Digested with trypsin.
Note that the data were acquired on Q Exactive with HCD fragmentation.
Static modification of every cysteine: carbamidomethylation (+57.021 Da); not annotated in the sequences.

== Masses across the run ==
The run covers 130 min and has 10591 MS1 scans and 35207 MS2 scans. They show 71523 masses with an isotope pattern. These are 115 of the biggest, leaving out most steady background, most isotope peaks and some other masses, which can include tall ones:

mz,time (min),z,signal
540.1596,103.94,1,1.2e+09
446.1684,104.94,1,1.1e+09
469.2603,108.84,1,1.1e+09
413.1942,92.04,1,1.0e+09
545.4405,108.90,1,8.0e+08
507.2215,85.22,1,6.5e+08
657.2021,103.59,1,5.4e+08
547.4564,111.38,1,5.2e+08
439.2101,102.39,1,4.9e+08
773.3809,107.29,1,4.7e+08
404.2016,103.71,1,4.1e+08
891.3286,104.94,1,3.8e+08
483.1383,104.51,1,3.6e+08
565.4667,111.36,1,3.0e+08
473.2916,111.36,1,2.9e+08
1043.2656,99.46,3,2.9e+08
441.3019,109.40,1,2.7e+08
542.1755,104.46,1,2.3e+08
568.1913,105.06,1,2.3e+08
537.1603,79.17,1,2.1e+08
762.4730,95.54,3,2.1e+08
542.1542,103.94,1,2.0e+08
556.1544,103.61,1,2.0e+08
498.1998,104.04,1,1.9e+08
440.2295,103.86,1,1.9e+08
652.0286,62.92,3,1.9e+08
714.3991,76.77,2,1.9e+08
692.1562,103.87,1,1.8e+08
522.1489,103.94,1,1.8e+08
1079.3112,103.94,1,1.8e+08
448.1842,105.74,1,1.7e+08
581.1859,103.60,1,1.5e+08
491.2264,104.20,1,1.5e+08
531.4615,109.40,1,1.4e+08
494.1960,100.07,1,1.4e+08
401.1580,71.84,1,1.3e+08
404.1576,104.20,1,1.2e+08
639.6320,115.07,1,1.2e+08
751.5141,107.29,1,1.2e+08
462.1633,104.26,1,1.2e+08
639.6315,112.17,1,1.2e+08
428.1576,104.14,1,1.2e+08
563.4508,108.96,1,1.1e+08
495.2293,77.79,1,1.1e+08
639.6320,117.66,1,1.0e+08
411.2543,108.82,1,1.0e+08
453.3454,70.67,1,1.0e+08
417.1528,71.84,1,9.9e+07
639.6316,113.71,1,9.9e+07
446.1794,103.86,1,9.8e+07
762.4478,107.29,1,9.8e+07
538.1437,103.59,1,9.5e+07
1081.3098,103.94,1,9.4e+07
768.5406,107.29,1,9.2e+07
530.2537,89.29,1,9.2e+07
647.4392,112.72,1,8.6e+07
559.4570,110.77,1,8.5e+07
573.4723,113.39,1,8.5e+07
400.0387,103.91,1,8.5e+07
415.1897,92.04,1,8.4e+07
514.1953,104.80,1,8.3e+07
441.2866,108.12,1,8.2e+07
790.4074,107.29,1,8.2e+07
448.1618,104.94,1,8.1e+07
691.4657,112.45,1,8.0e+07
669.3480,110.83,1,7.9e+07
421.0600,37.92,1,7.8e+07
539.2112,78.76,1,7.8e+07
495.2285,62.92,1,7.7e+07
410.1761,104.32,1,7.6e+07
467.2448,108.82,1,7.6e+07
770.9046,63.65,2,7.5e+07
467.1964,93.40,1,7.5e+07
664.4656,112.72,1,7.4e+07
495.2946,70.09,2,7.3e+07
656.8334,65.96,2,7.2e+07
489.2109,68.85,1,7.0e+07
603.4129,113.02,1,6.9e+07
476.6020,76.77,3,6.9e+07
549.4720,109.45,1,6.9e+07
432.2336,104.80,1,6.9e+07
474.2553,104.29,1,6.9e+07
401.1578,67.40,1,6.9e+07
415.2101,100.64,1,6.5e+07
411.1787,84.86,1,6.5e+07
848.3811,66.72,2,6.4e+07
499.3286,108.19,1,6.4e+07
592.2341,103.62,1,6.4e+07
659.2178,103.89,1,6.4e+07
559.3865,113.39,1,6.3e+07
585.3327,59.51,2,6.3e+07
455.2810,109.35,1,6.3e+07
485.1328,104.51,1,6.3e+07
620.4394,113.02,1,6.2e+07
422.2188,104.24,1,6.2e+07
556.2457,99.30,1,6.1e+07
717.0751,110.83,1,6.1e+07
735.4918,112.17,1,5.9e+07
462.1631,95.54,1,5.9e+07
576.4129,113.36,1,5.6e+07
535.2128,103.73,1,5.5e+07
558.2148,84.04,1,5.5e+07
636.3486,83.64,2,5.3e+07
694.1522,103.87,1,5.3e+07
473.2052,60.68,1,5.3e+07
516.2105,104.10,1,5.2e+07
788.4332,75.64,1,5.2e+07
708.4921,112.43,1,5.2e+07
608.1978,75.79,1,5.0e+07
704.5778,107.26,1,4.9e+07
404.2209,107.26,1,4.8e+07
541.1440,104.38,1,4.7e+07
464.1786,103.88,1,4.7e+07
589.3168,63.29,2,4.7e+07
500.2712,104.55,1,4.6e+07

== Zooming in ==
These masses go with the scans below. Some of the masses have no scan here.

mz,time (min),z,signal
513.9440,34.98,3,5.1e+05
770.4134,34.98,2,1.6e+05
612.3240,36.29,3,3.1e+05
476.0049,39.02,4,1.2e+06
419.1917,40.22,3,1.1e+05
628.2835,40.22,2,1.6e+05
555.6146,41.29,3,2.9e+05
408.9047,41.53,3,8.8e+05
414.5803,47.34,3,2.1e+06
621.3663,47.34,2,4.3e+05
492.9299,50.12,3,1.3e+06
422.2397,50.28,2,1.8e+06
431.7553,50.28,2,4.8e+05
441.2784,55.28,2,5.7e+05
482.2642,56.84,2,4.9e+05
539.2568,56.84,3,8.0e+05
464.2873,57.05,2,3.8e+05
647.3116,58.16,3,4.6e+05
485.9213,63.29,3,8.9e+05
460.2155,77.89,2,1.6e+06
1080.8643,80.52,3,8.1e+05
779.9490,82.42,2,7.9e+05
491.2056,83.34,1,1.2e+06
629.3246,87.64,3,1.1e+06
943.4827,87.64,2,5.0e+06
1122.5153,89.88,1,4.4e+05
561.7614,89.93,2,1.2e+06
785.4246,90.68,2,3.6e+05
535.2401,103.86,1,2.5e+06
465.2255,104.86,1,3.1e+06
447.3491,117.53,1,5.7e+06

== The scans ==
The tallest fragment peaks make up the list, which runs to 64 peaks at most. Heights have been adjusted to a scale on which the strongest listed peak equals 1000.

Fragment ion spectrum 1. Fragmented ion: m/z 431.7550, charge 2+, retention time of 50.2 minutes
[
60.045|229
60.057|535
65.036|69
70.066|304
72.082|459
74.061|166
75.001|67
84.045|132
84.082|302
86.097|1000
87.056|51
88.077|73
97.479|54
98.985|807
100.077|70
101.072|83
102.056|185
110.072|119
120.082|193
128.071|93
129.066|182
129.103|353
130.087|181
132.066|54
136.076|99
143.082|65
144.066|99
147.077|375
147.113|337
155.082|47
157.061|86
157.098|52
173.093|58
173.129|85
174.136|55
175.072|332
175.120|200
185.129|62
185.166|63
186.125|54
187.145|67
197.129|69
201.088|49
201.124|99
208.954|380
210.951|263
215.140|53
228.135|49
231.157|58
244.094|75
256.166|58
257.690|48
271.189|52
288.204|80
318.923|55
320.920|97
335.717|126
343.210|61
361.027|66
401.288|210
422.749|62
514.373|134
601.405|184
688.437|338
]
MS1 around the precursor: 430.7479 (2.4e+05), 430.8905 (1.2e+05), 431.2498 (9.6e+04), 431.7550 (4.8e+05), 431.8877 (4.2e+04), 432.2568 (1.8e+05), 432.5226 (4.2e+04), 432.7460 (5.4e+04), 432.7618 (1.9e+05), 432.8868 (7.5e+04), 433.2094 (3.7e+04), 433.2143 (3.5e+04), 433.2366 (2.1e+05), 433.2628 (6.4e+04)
Potential peptides: {"SSSSIILR": "95%"}
Interpreted peaks: 175.120 [y1], 288.204 [y2], 401.288 [y3], 514.373 [y4], 257.690 [y4²⁺], 601.405 [y5], 688.437 [y6], 175.072 [b2], 335.717 [y6-H2O²⁺], 157.061 [b2-H2O], 244.094 [b3-H2O], 60.045 [a1], 147.077 [a2], 422.749 [parent-H2O²⁺], 86.097 [Imm-L/I]

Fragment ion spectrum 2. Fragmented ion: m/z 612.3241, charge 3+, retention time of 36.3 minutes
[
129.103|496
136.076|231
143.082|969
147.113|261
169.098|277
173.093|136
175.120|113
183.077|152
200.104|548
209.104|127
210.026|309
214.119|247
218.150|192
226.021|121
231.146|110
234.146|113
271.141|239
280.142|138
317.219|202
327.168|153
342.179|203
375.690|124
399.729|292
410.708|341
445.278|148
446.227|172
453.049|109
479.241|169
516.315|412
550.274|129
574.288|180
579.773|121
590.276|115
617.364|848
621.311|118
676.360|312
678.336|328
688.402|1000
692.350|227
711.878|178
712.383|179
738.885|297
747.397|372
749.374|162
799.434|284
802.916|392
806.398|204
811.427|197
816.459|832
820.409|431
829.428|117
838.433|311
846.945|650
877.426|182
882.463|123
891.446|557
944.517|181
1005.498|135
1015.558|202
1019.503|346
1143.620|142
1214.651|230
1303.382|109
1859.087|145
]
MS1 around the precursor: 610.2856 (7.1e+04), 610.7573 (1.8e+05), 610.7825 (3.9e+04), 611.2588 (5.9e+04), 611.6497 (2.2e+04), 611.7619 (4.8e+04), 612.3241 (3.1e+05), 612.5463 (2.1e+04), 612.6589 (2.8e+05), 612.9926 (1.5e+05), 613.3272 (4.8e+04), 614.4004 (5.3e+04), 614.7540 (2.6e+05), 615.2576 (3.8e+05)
Potential peptides: {"AAAQAAHAQAQQATAQVAK": "99%"}
Interpreted peaks: 147.113 [y1], 218.150 [y2], 317.219 [y3], 445.278 [y4], 516.315 [y5], 617.364 [y6], 688.402 [y7], 816.459 [y8], 944.517 [y9], 1015.558 [y10], 1143.620 [y11], 1214.651 [y12], 676.360 [y13²⁺], 711.878 [y14²⁺], 747.397 [y15²⁺], 811.427 [y16²⁺], 846.945 [y17²⁺], 882.463 [y18²⁺], 143.082 [b2], 214.119 [b3], 342.179 [b4], 621.311 [b7], 692.350 [b8], 820.409 [b9], 410.708 [b9²⁺], 891.446 [b10], 446.227 [b10²⁺], 1019.503 [b11], 574.288 [b12²⁺], 129.103 [y1-H2O], 799.434 [y8-NH3], 399.729 [y8-H2O²⁺], 738.885 [y15-NH3²⁺], 802.916 [y16-NH3²⁺], 838.433 [y17-NH3²⁺], 173.093 [internal AT], 200.104 [internal AQ], 209.104 [internal AH], 271.141 [internal AAQ], 280.142 [internal AAH], 712.383 [y14²⁺ M+1]

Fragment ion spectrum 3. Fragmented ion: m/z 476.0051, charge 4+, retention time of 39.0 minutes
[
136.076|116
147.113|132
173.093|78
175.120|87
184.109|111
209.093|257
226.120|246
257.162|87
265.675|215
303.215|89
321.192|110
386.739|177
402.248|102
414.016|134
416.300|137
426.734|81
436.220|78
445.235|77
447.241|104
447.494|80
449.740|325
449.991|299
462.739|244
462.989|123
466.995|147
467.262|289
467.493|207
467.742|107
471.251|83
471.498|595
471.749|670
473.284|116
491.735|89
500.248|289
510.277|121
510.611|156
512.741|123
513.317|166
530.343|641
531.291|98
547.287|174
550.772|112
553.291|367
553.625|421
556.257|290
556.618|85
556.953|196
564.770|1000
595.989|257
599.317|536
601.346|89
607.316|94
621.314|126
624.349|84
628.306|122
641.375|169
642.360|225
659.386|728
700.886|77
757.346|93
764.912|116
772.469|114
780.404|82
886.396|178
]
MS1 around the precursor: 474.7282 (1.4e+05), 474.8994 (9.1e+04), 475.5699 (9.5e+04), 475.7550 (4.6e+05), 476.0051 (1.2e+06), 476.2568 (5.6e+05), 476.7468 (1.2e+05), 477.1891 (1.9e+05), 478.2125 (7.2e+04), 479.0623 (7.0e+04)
Potential peptides: unknown

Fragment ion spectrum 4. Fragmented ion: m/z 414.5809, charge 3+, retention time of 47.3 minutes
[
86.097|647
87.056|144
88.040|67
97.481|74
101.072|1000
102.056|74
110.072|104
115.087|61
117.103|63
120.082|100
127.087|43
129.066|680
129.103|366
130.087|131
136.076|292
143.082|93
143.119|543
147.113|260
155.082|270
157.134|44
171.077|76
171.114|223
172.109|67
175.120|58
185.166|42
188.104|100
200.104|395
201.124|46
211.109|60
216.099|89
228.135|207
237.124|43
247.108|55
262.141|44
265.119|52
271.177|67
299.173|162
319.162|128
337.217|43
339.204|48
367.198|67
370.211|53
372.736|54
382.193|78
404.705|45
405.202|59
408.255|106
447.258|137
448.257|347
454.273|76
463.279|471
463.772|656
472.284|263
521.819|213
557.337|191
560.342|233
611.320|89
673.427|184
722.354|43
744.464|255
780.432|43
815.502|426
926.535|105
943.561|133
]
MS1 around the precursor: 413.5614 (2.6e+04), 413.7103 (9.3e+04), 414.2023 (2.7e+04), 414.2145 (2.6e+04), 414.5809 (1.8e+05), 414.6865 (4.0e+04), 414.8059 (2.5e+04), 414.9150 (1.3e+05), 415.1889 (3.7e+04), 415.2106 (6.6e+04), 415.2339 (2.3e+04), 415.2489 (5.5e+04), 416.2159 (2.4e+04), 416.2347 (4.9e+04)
Potential peptides: {"GAAVQAAILKGDK": "99%"}
Interpreted peaks: 147.113 [y1], 262.141 [y2], 319.162 [y3], 447.258 [y4], 560.342 [y5], 673.427 [y6], 337.217 [y6²⁺], 744.464 [y7], 372.736 [y7²⁺], 815.502 [y8], 408.255 [y8²⁺], 943.561 [y9], 472.284 [y9²⁺], 521.819 [y10²⁺], 557.337 [y11²⁺], 129.066 [b2], 200.104 [b3], 299.173 [b4], 129.103 [y1-H2O], 130.087 [y1-NH3], 926.535 [y9-NH3], 463.279 [y9-H2O²⁺], 463.772 [y9-NH3²⁺], 101.072 [a2], 172.109 [a3], 271.177 [a4], 115.087 [internal AA-CO], 143.082 [internal AA], 143.119 [internal AV-CO], 171.114 [internal AV], 228.135 [internal VQ], 370.211 [internal AAVQ], 86.097 [Imm-L/I], 88.040 [Imm-D]

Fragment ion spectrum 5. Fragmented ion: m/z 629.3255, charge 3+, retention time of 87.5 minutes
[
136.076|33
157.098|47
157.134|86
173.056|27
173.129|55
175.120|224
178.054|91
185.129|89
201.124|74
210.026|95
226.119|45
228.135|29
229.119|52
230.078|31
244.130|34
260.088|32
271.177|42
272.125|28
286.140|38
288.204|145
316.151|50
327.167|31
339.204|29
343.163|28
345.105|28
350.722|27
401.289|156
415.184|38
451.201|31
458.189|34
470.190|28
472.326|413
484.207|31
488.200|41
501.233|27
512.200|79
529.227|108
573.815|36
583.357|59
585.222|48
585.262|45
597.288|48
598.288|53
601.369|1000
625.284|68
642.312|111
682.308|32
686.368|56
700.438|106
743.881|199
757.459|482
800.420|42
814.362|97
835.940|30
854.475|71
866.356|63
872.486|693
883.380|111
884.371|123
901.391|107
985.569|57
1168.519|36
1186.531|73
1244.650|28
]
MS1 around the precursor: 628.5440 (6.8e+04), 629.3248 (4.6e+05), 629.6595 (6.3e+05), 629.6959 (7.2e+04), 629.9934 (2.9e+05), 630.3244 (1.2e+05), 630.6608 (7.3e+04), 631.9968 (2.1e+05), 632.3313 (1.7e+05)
Potential peptides: {"LADDNLGDSLDGVEALIR": "99%"}
Interpreted peaks: 175.120 [y1], 288.204 [y2], 401.289 [y3], 472.326 [y4], 601.369 [y5], 700.438 [y6], 350.722 [y6²⁺], 757.459 [y7], 872.486 [y8], 985.569 [y9], 1244.650 [y12], 185.129 [b2], 415.184 [b4], 529.227 [b5], 642.312 [b6], 814.362 [b8], 901.391 [b9], 1186.531 [b12], 271.177 [y2-NH3], 583.357 [y5-H2O], 854.475 [y8-H2O], 512.200 [b5-NH3], 625.284 [b6-NH3], 682.308 [b7-NH3], 883.380 [b9-H2O], 884.371 [b9-NH3], 1168.519 [b12-H2O], 157.134 [a2], 501.233 [a5], 157.098 [internal GV], 173.056 [internal GD], 173.129 [internal SL-CO], 201.124 [internal SL], 228.135 [internal NL], 229.119 [internal LD], 230.078 [internal DN], 260.088 [internal GDS], 272.125 [internal DGV], 286.140 [internal LGD], 316.151 [internal DSL], 343.163 [internal DNL], 345.105 [internal DDN], 458.189 [internal DDNL]

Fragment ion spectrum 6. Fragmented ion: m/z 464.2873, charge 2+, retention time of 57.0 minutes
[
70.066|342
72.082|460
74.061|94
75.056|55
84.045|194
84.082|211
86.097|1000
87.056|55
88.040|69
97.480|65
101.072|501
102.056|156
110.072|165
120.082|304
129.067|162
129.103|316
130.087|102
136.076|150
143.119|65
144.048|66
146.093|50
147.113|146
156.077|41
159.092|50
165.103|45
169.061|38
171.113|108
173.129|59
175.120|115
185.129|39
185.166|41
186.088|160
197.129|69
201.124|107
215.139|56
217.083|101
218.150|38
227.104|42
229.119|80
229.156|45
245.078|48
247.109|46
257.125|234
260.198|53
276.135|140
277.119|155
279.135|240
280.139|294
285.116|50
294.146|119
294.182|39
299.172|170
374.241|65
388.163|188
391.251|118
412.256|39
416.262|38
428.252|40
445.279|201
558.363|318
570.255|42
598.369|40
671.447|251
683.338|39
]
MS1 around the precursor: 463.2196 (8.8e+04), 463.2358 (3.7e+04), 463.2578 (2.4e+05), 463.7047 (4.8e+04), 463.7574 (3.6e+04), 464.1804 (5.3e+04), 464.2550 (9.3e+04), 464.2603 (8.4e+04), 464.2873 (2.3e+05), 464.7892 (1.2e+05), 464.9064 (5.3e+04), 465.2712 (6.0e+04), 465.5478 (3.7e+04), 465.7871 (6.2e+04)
Potential peptides: {"AGQILANLK": "99%"}
Interpreted peaks: 147.113 [y1], 260.198 [y2], 374.241 [y3], 445.279 [y4], 558.363 [y5], 671.447 [y6], 129.067 [b2], 257.125 [b3], 129.103 [y1-H2O], 130.087 [y1-NH3], 428.252 [y4-NH3], 101.072 [a2], 299.172 [internal GQI], 412.256 [internal GQIL], 84.045 [Imm-Q-NH3], 84.082 [Imm-K-NH3], 86.097 [Imm-L/I], 87.056 [Imm-N]

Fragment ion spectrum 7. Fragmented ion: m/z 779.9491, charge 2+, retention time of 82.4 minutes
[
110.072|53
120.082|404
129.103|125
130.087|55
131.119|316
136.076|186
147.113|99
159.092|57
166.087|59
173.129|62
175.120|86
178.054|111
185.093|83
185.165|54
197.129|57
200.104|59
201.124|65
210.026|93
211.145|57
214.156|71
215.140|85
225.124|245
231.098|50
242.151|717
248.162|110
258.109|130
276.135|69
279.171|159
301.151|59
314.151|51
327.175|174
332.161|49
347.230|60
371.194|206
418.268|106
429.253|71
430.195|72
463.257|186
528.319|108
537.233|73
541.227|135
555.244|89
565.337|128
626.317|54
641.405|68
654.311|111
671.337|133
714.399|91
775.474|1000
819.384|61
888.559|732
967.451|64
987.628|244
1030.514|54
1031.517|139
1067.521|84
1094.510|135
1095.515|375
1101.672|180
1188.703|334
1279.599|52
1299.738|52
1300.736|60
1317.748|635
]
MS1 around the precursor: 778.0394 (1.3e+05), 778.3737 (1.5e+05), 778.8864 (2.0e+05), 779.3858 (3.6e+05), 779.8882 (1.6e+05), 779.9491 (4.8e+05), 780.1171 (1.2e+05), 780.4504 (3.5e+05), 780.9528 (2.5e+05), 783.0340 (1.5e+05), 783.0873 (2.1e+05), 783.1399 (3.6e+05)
Potential peptides: {"LQESNVLPIFAVTK": "99%"}
Interpreted peaks: 147.113 [y1], 248.162 [y2], 347.230 [y3], 418.268 [y4], 565.337 [y5], 775.474 [y7], 888.559 [y8], 987.628 [y9], 1101.672 [y10], 1188.703 [y11], 1317.748 [y12], 242.151 [b2], 371.194 [b3], 671.337 [b6], 129.103 [y1-H2O], 130.087 [y1-NH3], 1299.738 [y12-H2O], 714.399 [y13-H2O²⁺], 225.124 [b2-NH3], 555.244 [b5-NH3], 654.311 [b6-NH3], 214.156 [a2], 173.129 [internal VT-CO], 201.124 [internal VT], 211.145 [internal LP], 258.109 [internal QE], 301.151 [internal SNV], 429.253 [internal PIFA], 430.195 [internal ESNV], 528.319 [internal PIFAV], 120.082 [Imm-F], 1300.736 [y12-H2O M+1]

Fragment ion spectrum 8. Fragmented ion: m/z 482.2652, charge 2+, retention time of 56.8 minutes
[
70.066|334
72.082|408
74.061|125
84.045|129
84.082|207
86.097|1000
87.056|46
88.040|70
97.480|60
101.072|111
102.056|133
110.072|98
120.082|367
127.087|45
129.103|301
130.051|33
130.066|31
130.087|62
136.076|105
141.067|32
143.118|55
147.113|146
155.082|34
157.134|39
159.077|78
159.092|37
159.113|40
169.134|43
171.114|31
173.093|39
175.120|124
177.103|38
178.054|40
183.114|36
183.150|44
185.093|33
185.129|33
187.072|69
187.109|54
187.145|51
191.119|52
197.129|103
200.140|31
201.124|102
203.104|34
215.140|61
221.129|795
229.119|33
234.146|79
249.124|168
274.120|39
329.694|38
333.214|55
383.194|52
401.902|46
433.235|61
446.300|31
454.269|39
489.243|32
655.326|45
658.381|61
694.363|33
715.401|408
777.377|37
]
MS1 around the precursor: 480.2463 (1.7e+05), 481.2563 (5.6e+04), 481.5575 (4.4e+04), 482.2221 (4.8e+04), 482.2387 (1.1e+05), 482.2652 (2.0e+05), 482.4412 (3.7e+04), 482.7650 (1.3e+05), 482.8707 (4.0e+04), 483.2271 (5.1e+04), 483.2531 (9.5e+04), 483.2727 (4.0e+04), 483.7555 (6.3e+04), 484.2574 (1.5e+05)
Potential peptides: {"TFGPDIVSK": "99%"}
Interpreted peaks: 147.113 [y1], 234.146 [y2], 333.214 [y3], 446.300 [y4], 658.381 [y6], 329.694 [y6²⁺], 715.401 [y7], 249.124 [b2], 129.103 [y1-H2O], 130.087 [y1-NH3], 215.140 [y4-NH3²⁺], 74.061 [a1], 221.129 [a2], 127.087 [internal GP-CO], 155.082 [internal GP], 159.113 [internal VS-CO], 187.109 [internal VS], 201.124 [internal DI-CO], 229.119 [internal DI], 383.194 [internal GPDI], 70.066 [Imm-P], 72.082 [Imm-V], 84.082 [Imm-K-NH3], 86.097 [Imm-L/I], 88.040 [Imm-D], 120.082 [Imm-F]

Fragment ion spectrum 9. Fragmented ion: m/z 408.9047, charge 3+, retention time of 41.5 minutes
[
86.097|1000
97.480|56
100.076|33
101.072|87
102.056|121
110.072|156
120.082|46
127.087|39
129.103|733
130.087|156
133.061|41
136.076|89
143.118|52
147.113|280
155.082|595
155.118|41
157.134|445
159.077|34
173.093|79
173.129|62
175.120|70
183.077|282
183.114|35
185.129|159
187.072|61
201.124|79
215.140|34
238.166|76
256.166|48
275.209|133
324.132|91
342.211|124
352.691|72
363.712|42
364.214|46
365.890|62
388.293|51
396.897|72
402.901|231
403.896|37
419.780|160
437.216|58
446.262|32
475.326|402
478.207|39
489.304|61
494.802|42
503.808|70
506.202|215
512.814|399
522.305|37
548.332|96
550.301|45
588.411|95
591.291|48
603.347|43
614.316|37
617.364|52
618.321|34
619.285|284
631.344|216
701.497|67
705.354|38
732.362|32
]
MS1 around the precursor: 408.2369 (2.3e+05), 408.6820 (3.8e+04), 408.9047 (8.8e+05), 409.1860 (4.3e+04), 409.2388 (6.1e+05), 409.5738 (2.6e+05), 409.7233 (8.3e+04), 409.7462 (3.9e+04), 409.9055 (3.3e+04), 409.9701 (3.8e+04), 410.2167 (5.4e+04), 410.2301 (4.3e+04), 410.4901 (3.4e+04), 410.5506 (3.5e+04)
Potential peptides: {"EAGEHLISIKK": "99%"}
Interpreted peaks: 147.113 [y1], 275.209 [y2], 388.293 [y3], 475.326 [y4], 238.166 [y4²⁺], 588.411 [y5], 701.497 [y6], 419.780 [y7²⁺], 512.814 [y9²⁺], 342.211 [y9³⁺], 548.332 [y10²⁺], 365.890 [y10³⁺], 129.103 [y1-H2O], 130.087 [y1-NH3], 503.808 [y9-H2O²⁺], 183.077 [b2-H2O], 506.202 [b5-H2O], 619.285 [b6-H2O], 102.056 [a1], 173.093 [a2], 402.901 [parent-H2O³⁺], 159.077 [internal GE-CO], 173.129 [internal IS-CO], 183.114 [internal IS-H2O], 187.072 [internal GE], 201.124 [internal IS], 324.132 [internal GEH], 437.216 [internal GEHL], 86.097 [Imm-L/I], 110.072 [Imm-H]

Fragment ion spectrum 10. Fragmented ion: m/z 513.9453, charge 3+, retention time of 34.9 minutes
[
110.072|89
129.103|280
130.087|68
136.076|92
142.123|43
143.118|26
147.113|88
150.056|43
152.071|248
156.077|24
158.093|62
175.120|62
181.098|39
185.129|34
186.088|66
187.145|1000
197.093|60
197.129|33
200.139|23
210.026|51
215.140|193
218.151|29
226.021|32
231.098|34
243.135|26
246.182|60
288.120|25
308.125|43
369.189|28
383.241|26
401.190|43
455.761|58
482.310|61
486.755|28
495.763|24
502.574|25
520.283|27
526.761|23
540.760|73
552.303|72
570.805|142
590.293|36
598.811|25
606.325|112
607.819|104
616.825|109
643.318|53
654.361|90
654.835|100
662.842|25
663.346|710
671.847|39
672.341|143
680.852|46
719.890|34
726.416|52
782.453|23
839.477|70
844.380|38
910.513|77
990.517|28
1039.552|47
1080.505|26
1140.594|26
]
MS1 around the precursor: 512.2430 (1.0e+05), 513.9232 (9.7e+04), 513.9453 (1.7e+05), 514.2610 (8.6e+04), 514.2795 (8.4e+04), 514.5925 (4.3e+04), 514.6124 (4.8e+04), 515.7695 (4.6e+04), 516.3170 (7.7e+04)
Potential peptides: {"TINATEAGKGDVHVK": "99%"}
Interpreted peaks: 147.113 [y1], 246.182 [y2], 383.241 [y3], 482.310 [y4], 654.361 [y6], 782.453 [y7], 839.477 [y8], 910.513 [y9], 455.761 [y9²⁺], 1039.552 [y10], 520.283 [y10²⁺], 570.805 [y11²⁺], 606.325 [y12²⁺], 663.346 [y13²⁺], 719.890 [y14²⁺], 215.140 [b2], 129.103 [y1-H2O], 130.087 [y1-NH3], 654.835 [y13-NH3²⁺], 197.129 [b2-H2O], 187.145 [a2], 158.093 [internal NA-CO], 186.088 [internal NA], 231.098 [internal TE], 110.072 [Imm-H]

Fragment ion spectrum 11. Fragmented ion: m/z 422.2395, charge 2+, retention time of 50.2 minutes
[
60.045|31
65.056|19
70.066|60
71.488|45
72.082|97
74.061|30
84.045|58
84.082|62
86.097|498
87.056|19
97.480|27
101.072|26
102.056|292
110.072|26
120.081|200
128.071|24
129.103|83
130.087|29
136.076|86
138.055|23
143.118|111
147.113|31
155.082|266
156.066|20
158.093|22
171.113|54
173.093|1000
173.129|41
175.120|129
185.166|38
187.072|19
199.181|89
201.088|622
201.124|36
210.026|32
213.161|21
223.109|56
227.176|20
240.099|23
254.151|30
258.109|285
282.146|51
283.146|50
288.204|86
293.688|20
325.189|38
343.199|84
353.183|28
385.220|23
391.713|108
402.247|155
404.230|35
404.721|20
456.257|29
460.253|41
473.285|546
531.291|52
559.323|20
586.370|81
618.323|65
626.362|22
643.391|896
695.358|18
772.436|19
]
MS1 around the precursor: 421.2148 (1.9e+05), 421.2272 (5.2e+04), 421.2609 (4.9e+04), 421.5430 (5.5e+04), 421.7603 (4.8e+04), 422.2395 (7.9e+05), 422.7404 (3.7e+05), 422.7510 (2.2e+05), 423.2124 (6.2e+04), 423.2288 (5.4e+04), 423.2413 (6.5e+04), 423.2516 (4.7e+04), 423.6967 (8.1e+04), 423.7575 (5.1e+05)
Potential peptides: {"QELGQRL": "35%", "AADIIQGR": "10%"}
Interpreted peaks, taking the likeliest candidate: 288.204 [y2], 473.285 [y4], 586.370 [y5], 293.688 [y5²⁺], 258.109 [b2], 456.257 [y4-NH3], 240.099 [b2-H2O], 353.183 [b3-H2O], 101.072 [a1], 343.199 [a3], 84.045 [Imm-E-H2O], 86.097 [Imm-L/I], 102.056 [Imm-E]

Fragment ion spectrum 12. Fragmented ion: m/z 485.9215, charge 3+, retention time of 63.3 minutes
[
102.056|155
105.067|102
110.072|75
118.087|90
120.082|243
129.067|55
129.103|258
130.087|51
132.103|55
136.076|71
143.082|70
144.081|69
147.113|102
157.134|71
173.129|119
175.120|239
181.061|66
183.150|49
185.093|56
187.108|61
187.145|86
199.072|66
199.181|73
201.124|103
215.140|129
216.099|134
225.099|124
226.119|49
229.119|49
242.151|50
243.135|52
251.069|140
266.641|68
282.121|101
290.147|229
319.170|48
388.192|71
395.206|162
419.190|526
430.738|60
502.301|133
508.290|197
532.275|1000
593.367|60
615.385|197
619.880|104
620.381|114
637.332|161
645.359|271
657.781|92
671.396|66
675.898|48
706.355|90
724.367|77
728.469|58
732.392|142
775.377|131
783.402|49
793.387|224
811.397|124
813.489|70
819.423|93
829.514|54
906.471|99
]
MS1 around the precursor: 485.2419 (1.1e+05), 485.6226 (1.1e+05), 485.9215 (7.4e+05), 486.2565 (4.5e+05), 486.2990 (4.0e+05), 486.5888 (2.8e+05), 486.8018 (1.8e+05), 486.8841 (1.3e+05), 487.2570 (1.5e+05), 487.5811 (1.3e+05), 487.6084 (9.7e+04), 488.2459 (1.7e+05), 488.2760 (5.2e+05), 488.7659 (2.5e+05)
Potential peptides: {"SHGILESSLLEDR": "99%"}
Interpreted peaks: 175.120 [y1], 290.147 [y2], 419.190 [y3], 532.275 [y4], 266.641 [y4²⁺], 645.359 [y5], 732.392 [y6], 819.423 [y7], 225.099 [b2], 282.121 [b3], 395.206 [b4], 508.290 [b5], 637.332 [b6], 319.170 [b6²⁺], 724.367 [b7], 811.397 [b8], 706.355 [b7-H2O], 793.387 [b8-H2O], 906.471 [b9-H2O], 783.402 [a8], 173.129 [internal SL-CO], 201.124 [internal SL], 215.140 [internal LE-CO], 243.135 [internal LE], 102.056 [Imm-E], 110.072 [Imm-H]

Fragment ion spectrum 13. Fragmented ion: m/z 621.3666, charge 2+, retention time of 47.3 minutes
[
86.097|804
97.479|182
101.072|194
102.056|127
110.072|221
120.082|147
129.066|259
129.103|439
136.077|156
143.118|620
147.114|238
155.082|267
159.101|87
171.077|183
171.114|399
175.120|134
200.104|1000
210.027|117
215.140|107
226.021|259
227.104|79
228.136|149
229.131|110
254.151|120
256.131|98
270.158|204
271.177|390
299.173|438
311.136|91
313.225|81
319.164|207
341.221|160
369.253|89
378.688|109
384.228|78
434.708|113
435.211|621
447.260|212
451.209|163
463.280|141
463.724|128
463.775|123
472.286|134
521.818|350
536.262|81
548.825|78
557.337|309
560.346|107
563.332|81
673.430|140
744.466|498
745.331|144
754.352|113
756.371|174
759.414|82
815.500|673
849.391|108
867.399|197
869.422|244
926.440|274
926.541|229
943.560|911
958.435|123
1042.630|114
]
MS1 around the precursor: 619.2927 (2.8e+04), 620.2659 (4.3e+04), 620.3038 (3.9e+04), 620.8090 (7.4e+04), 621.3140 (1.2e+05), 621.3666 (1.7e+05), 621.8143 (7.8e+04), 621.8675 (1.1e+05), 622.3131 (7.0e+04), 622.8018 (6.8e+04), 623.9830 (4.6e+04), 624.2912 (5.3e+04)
Same neutral mass as scan 4, at another charge and at about the same time. The peaks in common include that scan's y5, y6, y7, y8, y9, y9²⁺, y10²⁺ and y11²⁺.
Potential peptides: {"GAAVQAAILKGDK": "99%"}
Interpreted peaks: 147.114 [y1], 319.164 [y3], 447.260 [y4], 560.346 [y5], 673.430 [y6], 744.466 [y7], 815.500 [y8], 943.560 [y9], 472.286 [y9²⁺], 1042.630 [y10], 521.818 [y10²⁺], 557.337 [y11²⁺], 129.066 [b2], 200.104 [b3], 299.173 [b4], 129.103 [y1-H2O], 926.541 [y9-NH3], 463.280 [y9-H2O²⁺], 463.775 [y9-NH3²⁺], 548.825 [y11-NH3²⁺], 101.072 [a2], 271.177 [a4], 143.118 [internal AV-CO], 171.114 [internal AV], 228.136 [internal VQ], 369.253 [internal AAIL], 384.228 [internal QAAI], 86.097 [Imm-L/I]

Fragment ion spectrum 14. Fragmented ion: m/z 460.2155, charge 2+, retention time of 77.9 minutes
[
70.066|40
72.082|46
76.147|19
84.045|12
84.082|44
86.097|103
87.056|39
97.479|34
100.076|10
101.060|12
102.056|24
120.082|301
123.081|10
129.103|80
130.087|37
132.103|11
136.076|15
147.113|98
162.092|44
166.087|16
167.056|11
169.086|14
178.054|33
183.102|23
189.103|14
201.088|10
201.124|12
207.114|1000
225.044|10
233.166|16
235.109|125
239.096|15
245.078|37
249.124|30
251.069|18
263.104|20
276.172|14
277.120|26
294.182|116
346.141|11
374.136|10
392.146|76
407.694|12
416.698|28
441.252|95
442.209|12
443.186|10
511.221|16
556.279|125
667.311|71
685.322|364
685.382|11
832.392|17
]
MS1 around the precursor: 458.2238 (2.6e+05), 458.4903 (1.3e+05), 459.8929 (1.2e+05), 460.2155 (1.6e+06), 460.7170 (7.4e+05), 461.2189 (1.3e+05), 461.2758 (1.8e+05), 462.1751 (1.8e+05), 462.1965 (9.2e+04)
Potential peptides: {"SFEDFFK": "99%"}
Interpreted peaks: 147.113 [y1], 294.182 [y2], 441.252 [y3], 556.279 [y4], 685.322 [y5], 832.392 [y6], 416.698 [y6²⁺], 235.109 [b2], 129.103 [y1-H2O], 130.087 [y1-NH3], 276.172 [y2-H2O], 667.311 [y5-H2O], 407.694 [y6-H2O²⁺], 346.141 [b3-H2O], 207.114 [a2], 245.078 [internal ED], 249.124 [internal FE-CO], 263.104 [internal DF], 277.120 [internal FE], 374.136 [internal FED-H2O], 392.146 [internal FED], 84.045 [Imm-E-H2O], 84.082 [Imm-K-NH3], 102.056 [Imm-E], 120.082 [Imm-F]

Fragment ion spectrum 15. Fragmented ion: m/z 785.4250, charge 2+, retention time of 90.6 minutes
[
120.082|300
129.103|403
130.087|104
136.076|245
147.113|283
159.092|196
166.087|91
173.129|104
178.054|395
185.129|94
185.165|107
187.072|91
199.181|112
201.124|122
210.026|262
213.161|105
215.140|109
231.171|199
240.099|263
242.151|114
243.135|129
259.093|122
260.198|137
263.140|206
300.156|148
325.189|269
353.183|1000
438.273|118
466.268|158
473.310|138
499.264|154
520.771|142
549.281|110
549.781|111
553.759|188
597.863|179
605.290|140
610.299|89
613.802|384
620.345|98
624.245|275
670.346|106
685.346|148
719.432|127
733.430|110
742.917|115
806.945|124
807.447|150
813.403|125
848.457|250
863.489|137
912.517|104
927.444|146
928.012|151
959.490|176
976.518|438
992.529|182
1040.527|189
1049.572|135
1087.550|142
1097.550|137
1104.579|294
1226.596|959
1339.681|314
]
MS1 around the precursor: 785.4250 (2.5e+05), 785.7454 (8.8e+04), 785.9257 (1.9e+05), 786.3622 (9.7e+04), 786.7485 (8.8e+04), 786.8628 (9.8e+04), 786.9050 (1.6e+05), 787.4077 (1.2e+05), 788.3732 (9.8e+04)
Potential peptides: {"[-17.0265]-QQLLQQDLM[+15.9949]NVLK": "99%"}
Interpreted peaks: 147.113 [y1], 260.198 [y2], 473.310 [y4], 620.345 [y5], 733.430 [y6], 848.457 [y7], 976.518 [y8], 1104.579 [y9], 240.099 [b2], 353.183 [b3], 466.268 [b4], 129.103 [y1-H2O], 130.087 [y1-NH3], 912.517 [y8-CH4SO], 959.490 [y8-NH3], 1087.550 [y9-NH3], 325.189 [a3], 438.273 [a4]

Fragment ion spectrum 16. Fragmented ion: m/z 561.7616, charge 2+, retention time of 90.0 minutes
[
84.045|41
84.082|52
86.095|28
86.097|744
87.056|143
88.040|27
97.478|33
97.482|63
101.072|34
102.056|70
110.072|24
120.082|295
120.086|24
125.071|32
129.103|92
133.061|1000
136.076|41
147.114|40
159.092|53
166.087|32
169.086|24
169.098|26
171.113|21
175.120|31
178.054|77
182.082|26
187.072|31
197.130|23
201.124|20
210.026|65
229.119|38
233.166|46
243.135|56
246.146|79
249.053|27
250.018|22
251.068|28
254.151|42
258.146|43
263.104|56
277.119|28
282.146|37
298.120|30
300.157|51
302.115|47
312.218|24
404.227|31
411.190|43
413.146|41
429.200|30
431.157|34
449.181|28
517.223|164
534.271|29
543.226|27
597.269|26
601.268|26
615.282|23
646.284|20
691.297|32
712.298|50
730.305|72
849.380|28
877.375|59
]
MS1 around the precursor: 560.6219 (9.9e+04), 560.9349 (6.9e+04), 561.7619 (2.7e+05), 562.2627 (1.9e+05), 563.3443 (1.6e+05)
Potential peptides: {"EGIEWDFIN": "99%"}
Interpreted peaks: 133.061 [y1], 246.146 [y2], 187.072 [b2], 300.157 [b3], 429.200 [b4], 615.282 [b5], 730.305 [b6], 877.375 [b7], 229.119 [y2-NH3], 282.146 [b3-H2O], 411.190 [b4-H2O], 597.269 [b5-H2O], 712.298 [b6-H2O], 102.056 [a1], 849.380 [a7], 171.113 [internal GI], 243.135 [internal IE], 263.104 [internal DF], 302.115 [internal WD], 413.146 [internal EWD-H2O], 431.157 [internal EWD], 449.181 [internal WDF], 84.045 [Imm-E-H2O], 86.097 [Imm-L/I], 87.056 [Imm-N], 88.040 [Imm-D], 120.082 [Imm-F], 159.092 [Imm-W]

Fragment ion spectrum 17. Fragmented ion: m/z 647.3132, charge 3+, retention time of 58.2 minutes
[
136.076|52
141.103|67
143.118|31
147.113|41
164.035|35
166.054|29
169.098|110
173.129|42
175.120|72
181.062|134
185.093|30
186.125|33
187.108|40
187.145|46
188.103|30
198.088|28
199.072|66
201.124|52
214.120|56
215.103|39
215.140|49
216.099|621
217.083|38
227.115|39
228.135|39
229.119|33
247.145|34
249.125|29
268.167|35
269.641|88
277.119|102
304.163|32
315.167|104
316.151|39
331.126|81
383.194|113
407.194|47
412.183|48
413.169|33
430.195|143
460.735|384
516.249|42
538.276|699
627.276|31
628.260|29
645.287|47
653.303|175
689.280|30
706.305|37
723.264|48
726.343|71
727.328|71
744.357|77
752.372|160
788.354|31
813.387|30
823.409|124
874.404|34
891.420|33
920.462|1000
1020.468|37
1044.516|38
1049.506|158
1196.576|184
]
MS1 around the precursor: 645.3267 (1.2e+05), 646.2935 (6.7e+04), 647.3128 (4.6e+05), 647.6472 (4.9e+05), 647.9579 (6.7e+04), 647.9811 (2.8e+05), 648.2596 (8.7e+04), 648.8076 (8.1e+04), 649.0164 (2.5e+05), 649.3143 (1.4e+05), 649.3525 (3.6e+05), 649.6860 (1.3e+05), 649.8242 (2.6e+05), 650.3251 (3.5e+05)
Potential peptides: {"SQVNTDVFEPAVDPHER": "99%"}
Interpreted peaks: 175.120 [y1], 304.163 [y2], 538.276 [y4], 269.641 [y4²⁺], 653.303 [y5], 752.372 [y6], 823.409 [y7], 920.462 [y8], 460.735 [y8²⁺], 1049.506 [y9], 1196.576 [y10], 813.387 [y14²⁺], 216.099 [b2], 315.167 [b3], 645.287 [b6], 744.357 [b7], 891.420 [b8], 1020.468 [b9], 516.249 [y9-H2O²⁺], 198.088 [b2-H2O], 199.072 [b2-NH3], 412.183 [b4-NH3], 627.276 [b6-H2O], 628.260 [b6-NH3], 726.343 [b7-H2O], 727.328 [b7-NH3], 874.404 [b8-NH3], 188.103 [a2], 141.103 [internal PA-CO], 169.098 [internal PA], 186.125 [internal VN-CO], 187.108 [internal DV-CO], 214.120 [internal VN], 215.103 [internal DV], 217.083 [internal TD], 228.135 [internal QV], 247.145 [internal VF], 249.125 [internal FE-CO], 268.167 [internal PAV], 277.119 [internal FE], 316.151 [internal TDV], 331.126 [internal NTD], 383.194 [internal PAVD], 430.195 [internal VNTD]

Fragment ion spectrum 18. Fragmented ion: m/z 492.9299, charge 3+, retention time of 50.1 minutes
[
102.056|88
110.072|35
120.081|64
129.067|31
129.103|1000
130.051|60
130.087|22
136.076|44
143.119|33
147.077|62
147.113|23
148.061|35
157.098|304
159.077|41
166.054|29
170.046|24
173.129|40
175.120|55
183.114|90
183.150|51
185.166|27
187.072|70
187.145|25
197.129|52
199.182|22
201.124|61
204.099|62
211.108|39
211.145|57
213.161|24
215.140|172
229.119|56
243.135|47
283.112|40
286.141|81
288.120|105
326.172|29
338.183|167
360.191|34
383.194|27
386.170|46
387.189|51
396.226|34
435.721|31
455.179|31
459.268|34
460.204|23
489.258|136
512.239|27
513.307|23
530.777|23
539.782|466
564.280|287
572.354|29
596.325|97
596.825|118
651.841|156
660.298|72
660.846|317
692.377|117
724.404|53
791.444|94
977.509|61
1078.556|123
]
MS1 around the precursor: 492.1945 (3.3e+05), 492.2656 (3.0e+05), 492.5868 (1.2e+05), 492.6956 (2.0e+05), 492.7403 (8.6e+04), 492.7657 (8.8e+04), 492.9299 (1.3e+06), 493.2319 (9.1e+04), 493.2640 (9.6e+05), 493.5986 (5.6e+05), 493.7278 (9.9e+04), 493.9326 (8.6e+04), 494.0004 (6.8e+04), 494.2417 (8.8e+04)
Potential peptides: {"GIEVTGEVKPEYR": "98%"}
Interpreted peaks: 175.120 [y1], 338.183 [y2], 564.280 [y4], 692.377 [y5], 791.444 [y6], 396.226 [y6²⁺], 977.509 [y8], 489.258 [y8²⁺], 1078.556 [y9], 539.782 [y9²⁺], 651.841 [b12²⁺], 530.777 [y9-H2O²⁺], 143.119 [a2], 286.141 [internal GEV], 288.120 [internal TGE], 387.189 [internal EVTG], 102.056 [Imm-E], 136.076 [Imm-Y]

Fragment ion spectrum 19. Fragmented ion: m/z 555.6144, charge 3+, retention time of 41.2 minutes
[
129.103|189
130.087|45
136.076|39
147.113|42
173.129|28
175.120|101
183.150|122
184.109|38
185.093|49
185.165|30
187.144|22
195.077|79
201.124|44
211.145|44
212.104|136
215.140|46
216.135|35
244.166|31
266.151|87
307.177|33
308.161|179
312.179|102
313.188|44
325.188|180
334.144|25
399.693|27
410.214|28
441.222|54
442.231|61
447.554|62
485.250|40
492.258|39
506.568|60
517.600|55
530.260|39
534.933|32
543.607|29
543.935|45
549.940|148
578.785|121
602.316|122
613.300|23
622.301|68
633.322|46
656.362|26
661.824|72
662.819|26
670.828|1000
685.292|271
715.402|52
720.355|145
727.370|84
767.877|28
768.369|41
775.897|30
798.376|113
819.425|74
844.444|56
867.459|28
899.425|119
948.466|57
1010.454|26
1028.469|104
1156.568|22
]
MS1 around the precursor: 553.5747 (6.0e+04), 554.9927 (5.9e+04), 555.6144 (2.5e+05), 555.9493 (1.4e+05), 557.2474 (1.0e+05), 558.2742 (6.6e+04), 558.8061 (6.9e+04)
Potential peptides: {"NPLPSKETIEDEHR": "99%"}
Interpreted peaks: 175.120 [y1], 312.179 [y2], 441.222 [y3], 685.292 [y5], 798.376 [y6], 399.693 [y6²⁺], 899.425 [y7], 1028.469 [y8], 1156.568 [y9], 578.785 [y9²⁺], 622.301 [y10²⁺], 670.828 [y11²⁺], 447.554 [y11³⁺], 727.370 [y12²⁺], 485.250 [y12³⁺], 775.897 [y13²⁺], 517.600 [y13³⁺], 212.104 [b2], 325.188 [b3], 867.459 [b8], 334.144 [y5-H2O²⁺], 1010.454 [y8-H2O], 613.300 [y10-H2O²⁺], 661.824 [y11-H2O²⁺], 195.077 [b2-NH3], 307.177 [b3-H2O], 308.161 [b3-NH3], 184.109 [a2], 549.940 [parent-NH3³⁺], 183.150 [internal PL-CO], 185.093 [internal PS], 187.144 [internal TI-CO], 211.145 [internal PL], 215.140 [internal TI], 216.135 [internal SK], 313.188 [internal PSK], 442.231 [internal PSKE], 656.362 [internal PSKETI]

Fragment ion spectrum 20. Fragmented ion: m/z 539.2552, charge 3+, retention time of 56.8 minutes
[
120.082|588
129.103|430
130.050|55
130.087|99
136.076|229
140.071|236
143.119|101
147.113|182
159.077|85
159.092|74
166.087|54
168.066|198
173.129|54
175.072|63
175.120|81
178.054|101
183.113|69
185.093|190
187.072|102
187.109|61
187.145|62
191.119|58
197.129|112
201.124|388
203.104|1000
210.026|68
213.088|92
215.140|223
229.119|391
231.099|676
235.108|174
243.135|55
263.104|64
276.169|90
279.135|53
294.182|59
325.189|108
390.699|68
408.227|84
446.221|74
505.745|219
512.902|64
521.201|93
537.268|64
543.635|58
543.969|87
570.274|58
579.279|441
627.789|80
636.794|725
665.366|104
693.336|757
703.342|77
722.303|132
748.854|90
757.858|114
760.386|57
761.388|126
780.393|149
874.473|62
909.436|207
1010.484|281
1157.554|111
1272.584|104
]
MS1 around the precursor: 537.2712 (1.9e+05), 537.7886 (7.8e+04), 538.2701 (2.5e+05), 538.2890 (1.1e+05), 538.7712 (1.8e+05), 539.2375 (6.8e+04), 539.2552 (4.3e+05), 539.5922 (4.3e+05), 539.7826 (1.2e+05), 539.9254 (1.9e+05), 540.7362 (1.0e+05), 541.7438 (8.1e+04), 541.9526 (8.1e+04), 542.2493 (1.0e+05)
Potential peptides: {"TEIDFTEDKENFK": "99%"}
Interpreted peaks: 147.113 [y1], 294.182 [y2], 408.227 [y3], 537.268 [y4], 665.366 [y5], 780.393 [y6], 390.699 [y6²⁺], 909.436 [y7], 1010.484 [y8], 505.745 [y8²⁺], 1157.554 [y9], 579.279 [y9²⁺], 1272.584 [y10], 636.794 [y10²⁺], 693.336 [y11²⁺], 757.858 [y12²⁺], 231.099 [b2], 129.103 [y1-H2O], 130.087 [y1-NH3], 446.221 [y7-H2O²⁺], 570.274 [y9-H2O²⁺], 627.789 [y10-H2O²⁺], 748.854 [y12-H2O²⁺], 213.088 [b2-H2O], 203.104 [a2], 201.124 [internal ID-CO], 215.140 [internal EI-CO], 229.119 [internal ID], 235.108 [internal DF-CO], 243.135 [internal EI], 263.104 [internal DF], 120.082 [Imm-F]

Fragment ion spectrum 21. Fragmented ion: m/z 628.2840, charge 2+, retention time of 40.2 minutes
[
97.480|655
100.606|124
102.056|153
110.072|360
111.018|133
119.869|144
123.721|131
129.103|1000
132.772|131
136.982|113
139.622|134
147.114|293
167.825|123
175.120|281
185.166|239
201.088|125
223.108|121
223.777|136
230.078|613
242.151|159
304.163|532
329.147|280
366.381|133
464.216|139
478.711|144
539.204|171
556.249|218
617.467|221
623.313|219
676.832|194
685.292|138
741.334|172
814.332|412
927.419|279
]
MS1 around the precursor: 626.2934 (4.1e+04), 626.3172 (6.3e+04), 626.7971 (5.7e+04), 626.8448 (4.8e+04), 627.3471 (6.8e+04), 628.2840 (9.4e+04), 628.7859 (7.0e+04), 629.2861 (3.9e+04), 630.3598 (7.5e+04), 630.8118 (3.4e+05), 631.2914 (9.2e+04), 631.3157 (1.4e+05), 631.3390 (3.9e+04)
Potential peptides: {"DNVLEEHDER": "99%"}
Interpreted peaks: 175.120 [y1], 304.163 [y2], 556.249 [y4], 685.292 [y5], 814.332 [y6], 927.419 [y7], 464.216 [y7²⁺], 230.078 [b2], 329.147 [b3], 102.056 [Imm-E], 110.072 [Imm-H]

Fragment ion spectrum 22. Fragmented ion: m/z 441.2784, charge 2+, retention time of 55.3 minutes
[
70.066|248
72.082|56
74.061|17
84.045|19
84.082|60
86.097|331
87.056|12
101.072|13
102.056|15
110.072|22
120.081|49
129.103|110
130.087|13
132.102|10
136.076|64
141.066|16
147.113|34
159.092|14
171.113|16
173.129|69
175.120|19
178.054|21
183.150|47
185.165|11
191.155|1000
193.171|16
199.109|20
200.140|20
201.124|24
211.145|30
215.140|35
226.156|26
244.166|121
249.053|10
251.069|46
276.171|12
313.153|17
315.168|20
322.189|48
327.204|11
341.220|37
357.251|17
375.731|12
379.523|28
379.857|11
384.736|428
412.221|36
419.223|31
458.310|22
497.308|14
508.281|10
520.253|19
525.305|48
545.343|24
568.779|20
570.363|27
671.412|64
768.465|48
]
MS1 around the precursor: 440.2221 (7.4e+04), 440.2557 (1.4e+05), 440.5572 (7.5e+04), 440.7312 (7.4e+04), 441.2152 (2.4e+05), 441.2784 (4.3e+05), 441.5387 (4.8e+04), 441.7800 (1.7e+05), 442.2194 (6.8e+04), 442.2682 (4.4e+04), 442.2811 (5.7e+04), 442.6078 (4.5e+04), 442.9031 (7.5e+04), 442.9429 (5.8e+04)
Potential peptides: {"LTPNVIPK": "99%"}
Interpreted peaks: 147.113 [y1], 244.166 [y2], 357.251 [y3], 570.363 [y5], 768.465 [y7], 384.736 [y7²⁺], 215.140 [b2], 525.305 [b5], 129.103 [y1-H2O], 130.087 [y1-NH3], 226.156 [y2-H2O], 375.731 [y7-H2O²⁺], 508.281 [b5-NH3], 497.308 [a5], 313.153 [internal TPN], 327.204 [internal NVI], 412.221 [internal TPNV], 70.066 [Imm-P], 72.082 [Imm-V], 74.061 [Imm-T], 84.082 [Imm-K-NH3], 86.097 [Imm-L/I], 87.056 [Imm-N]

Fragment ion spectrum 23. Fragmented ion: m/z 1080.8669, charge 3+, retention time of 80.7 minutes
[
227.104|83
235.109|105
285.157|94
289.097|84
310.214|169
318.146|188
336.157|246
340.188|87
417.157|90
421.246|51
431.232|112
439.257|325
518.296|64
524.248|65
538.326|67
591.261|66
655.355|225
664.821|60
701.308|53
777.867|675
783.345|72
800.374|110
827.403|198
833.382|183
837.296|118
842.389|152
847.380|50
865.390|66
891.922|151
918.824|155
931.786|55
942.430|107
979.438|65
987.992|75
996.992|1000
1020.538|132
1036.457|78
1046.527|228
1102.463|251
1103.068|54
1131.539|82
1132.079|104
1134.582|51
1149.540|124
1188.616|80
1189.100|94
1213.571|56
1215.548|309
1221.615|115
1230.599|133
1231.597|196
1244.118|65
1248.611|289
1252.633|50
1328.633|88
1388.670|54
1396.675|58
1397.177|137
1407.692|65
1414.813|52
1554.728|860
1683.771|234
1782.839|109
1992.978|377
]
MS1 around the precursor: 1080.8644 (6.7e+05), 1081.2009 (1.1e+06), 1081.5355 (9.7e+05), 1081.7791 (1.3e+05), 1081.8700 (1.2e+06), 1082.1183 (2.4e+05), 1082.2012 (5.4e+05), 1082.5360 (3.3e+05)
Potential peptides: {"YATICQQNGLVPIVEPEILCDGN[+0.9840]HTLER": "98%"}
Interpreted peaks: 518.296 [y4], 655.355 [y5], 827.403 [y7], 942.430 [y8], 1102.463 [y9], 1215.548 [y10], 1328.633 [y11], 664.821 [y11²⁺], 1554.728 [y13], 777.867 [y13²⁺], 1683.771 [y14], 842.389 [y14²⁺], 1782.839 [y15], 891.922 [y15²⁺], 1992.978 [y17], 996.992 [y17²⁺], 1046.527 [y18²⁺], 1103.068 [y19²⁺], 1252.633 [y22²⁺], 1396.675 [y24²⁺], 235.109 [b2], 336.157 [b3], 865.390 [b7], 979.438 [b8], 1036.457 [b9], 1149.540 [b10], 1248.611 [b11], 833.382 [y14-H2O²⁺], 987.992 [y17-H2O²⁺], 1244.118 [y22-NH3²⁺], 318.146 [b3-H2O], 431.232 [b4-H2O], 591.261 [b5-H2O], 847.380 [b7-H2O], 1131.539 [b10-H2O], 1230.599 [b11-H2O], 227.104 [internal EP], 285.157 [internal NGL], 289.097 [internal CQ], 310.214 [internal LVP], 340.188 [internal PEI], 417.157 [internal CQQ], 439.257 [internal PIVE], 1231.597 [b11-H2O M+1], 1397.177 [y24²⁺ M+1]

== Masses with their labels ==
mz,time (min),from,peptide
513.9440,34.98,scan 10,TINATEAGKGDVHVK
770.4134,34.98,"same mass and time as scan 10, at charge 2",TINATEAGKGDVHVK
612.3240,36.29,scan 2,AAAQAAHAQAQQATAQVAK
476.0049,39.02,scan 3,not assigned
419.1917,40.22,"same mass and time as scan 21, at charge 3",DNVLEEHDER
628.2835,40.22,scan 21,DNVLEEHDER
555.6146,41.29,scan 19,NPLPSKETIEDEHR
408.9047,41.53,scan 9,EAGEHLISIKK
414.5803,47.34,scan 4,GAAVQAAILKGDK
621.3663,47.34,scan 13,GAAVQAAILKGDK
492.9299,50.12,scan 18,GIEVTGEVKPEYR
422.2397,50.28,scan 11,QELGQRL (only a guess)
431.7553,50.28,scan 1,SSSSIILR
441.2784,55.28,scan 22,LTPNVIPK
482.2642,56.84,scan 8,TFGPDIVSK
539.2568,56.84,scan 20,TEIDFTEDKENFK
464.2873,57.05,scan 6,AGQILANLK
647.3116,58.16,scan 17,SQVNTDVFEPAVDPHER
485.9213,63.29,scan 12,SHGILESSLLEDR
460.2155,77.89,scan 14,SFEDFFK
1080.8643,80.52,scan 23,YATICQQNGLVPIVEPEILCDGN[+0.9840]HTLER
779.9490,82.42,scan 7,LQESNVLPIFAVTK
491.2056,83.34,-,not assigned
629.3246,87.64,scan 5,LADDNLGDSLDGVEALIR
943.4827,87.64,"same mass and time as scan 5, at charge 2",LADDNLGDSLDGVEALIR
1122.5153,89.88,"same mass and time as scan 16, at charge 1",EGIEWDFIN
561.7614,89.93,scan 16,EGIEWDFIN
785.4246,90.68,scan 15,[-17.0265]-QQLLQQDLM[+15.9949]NVLK
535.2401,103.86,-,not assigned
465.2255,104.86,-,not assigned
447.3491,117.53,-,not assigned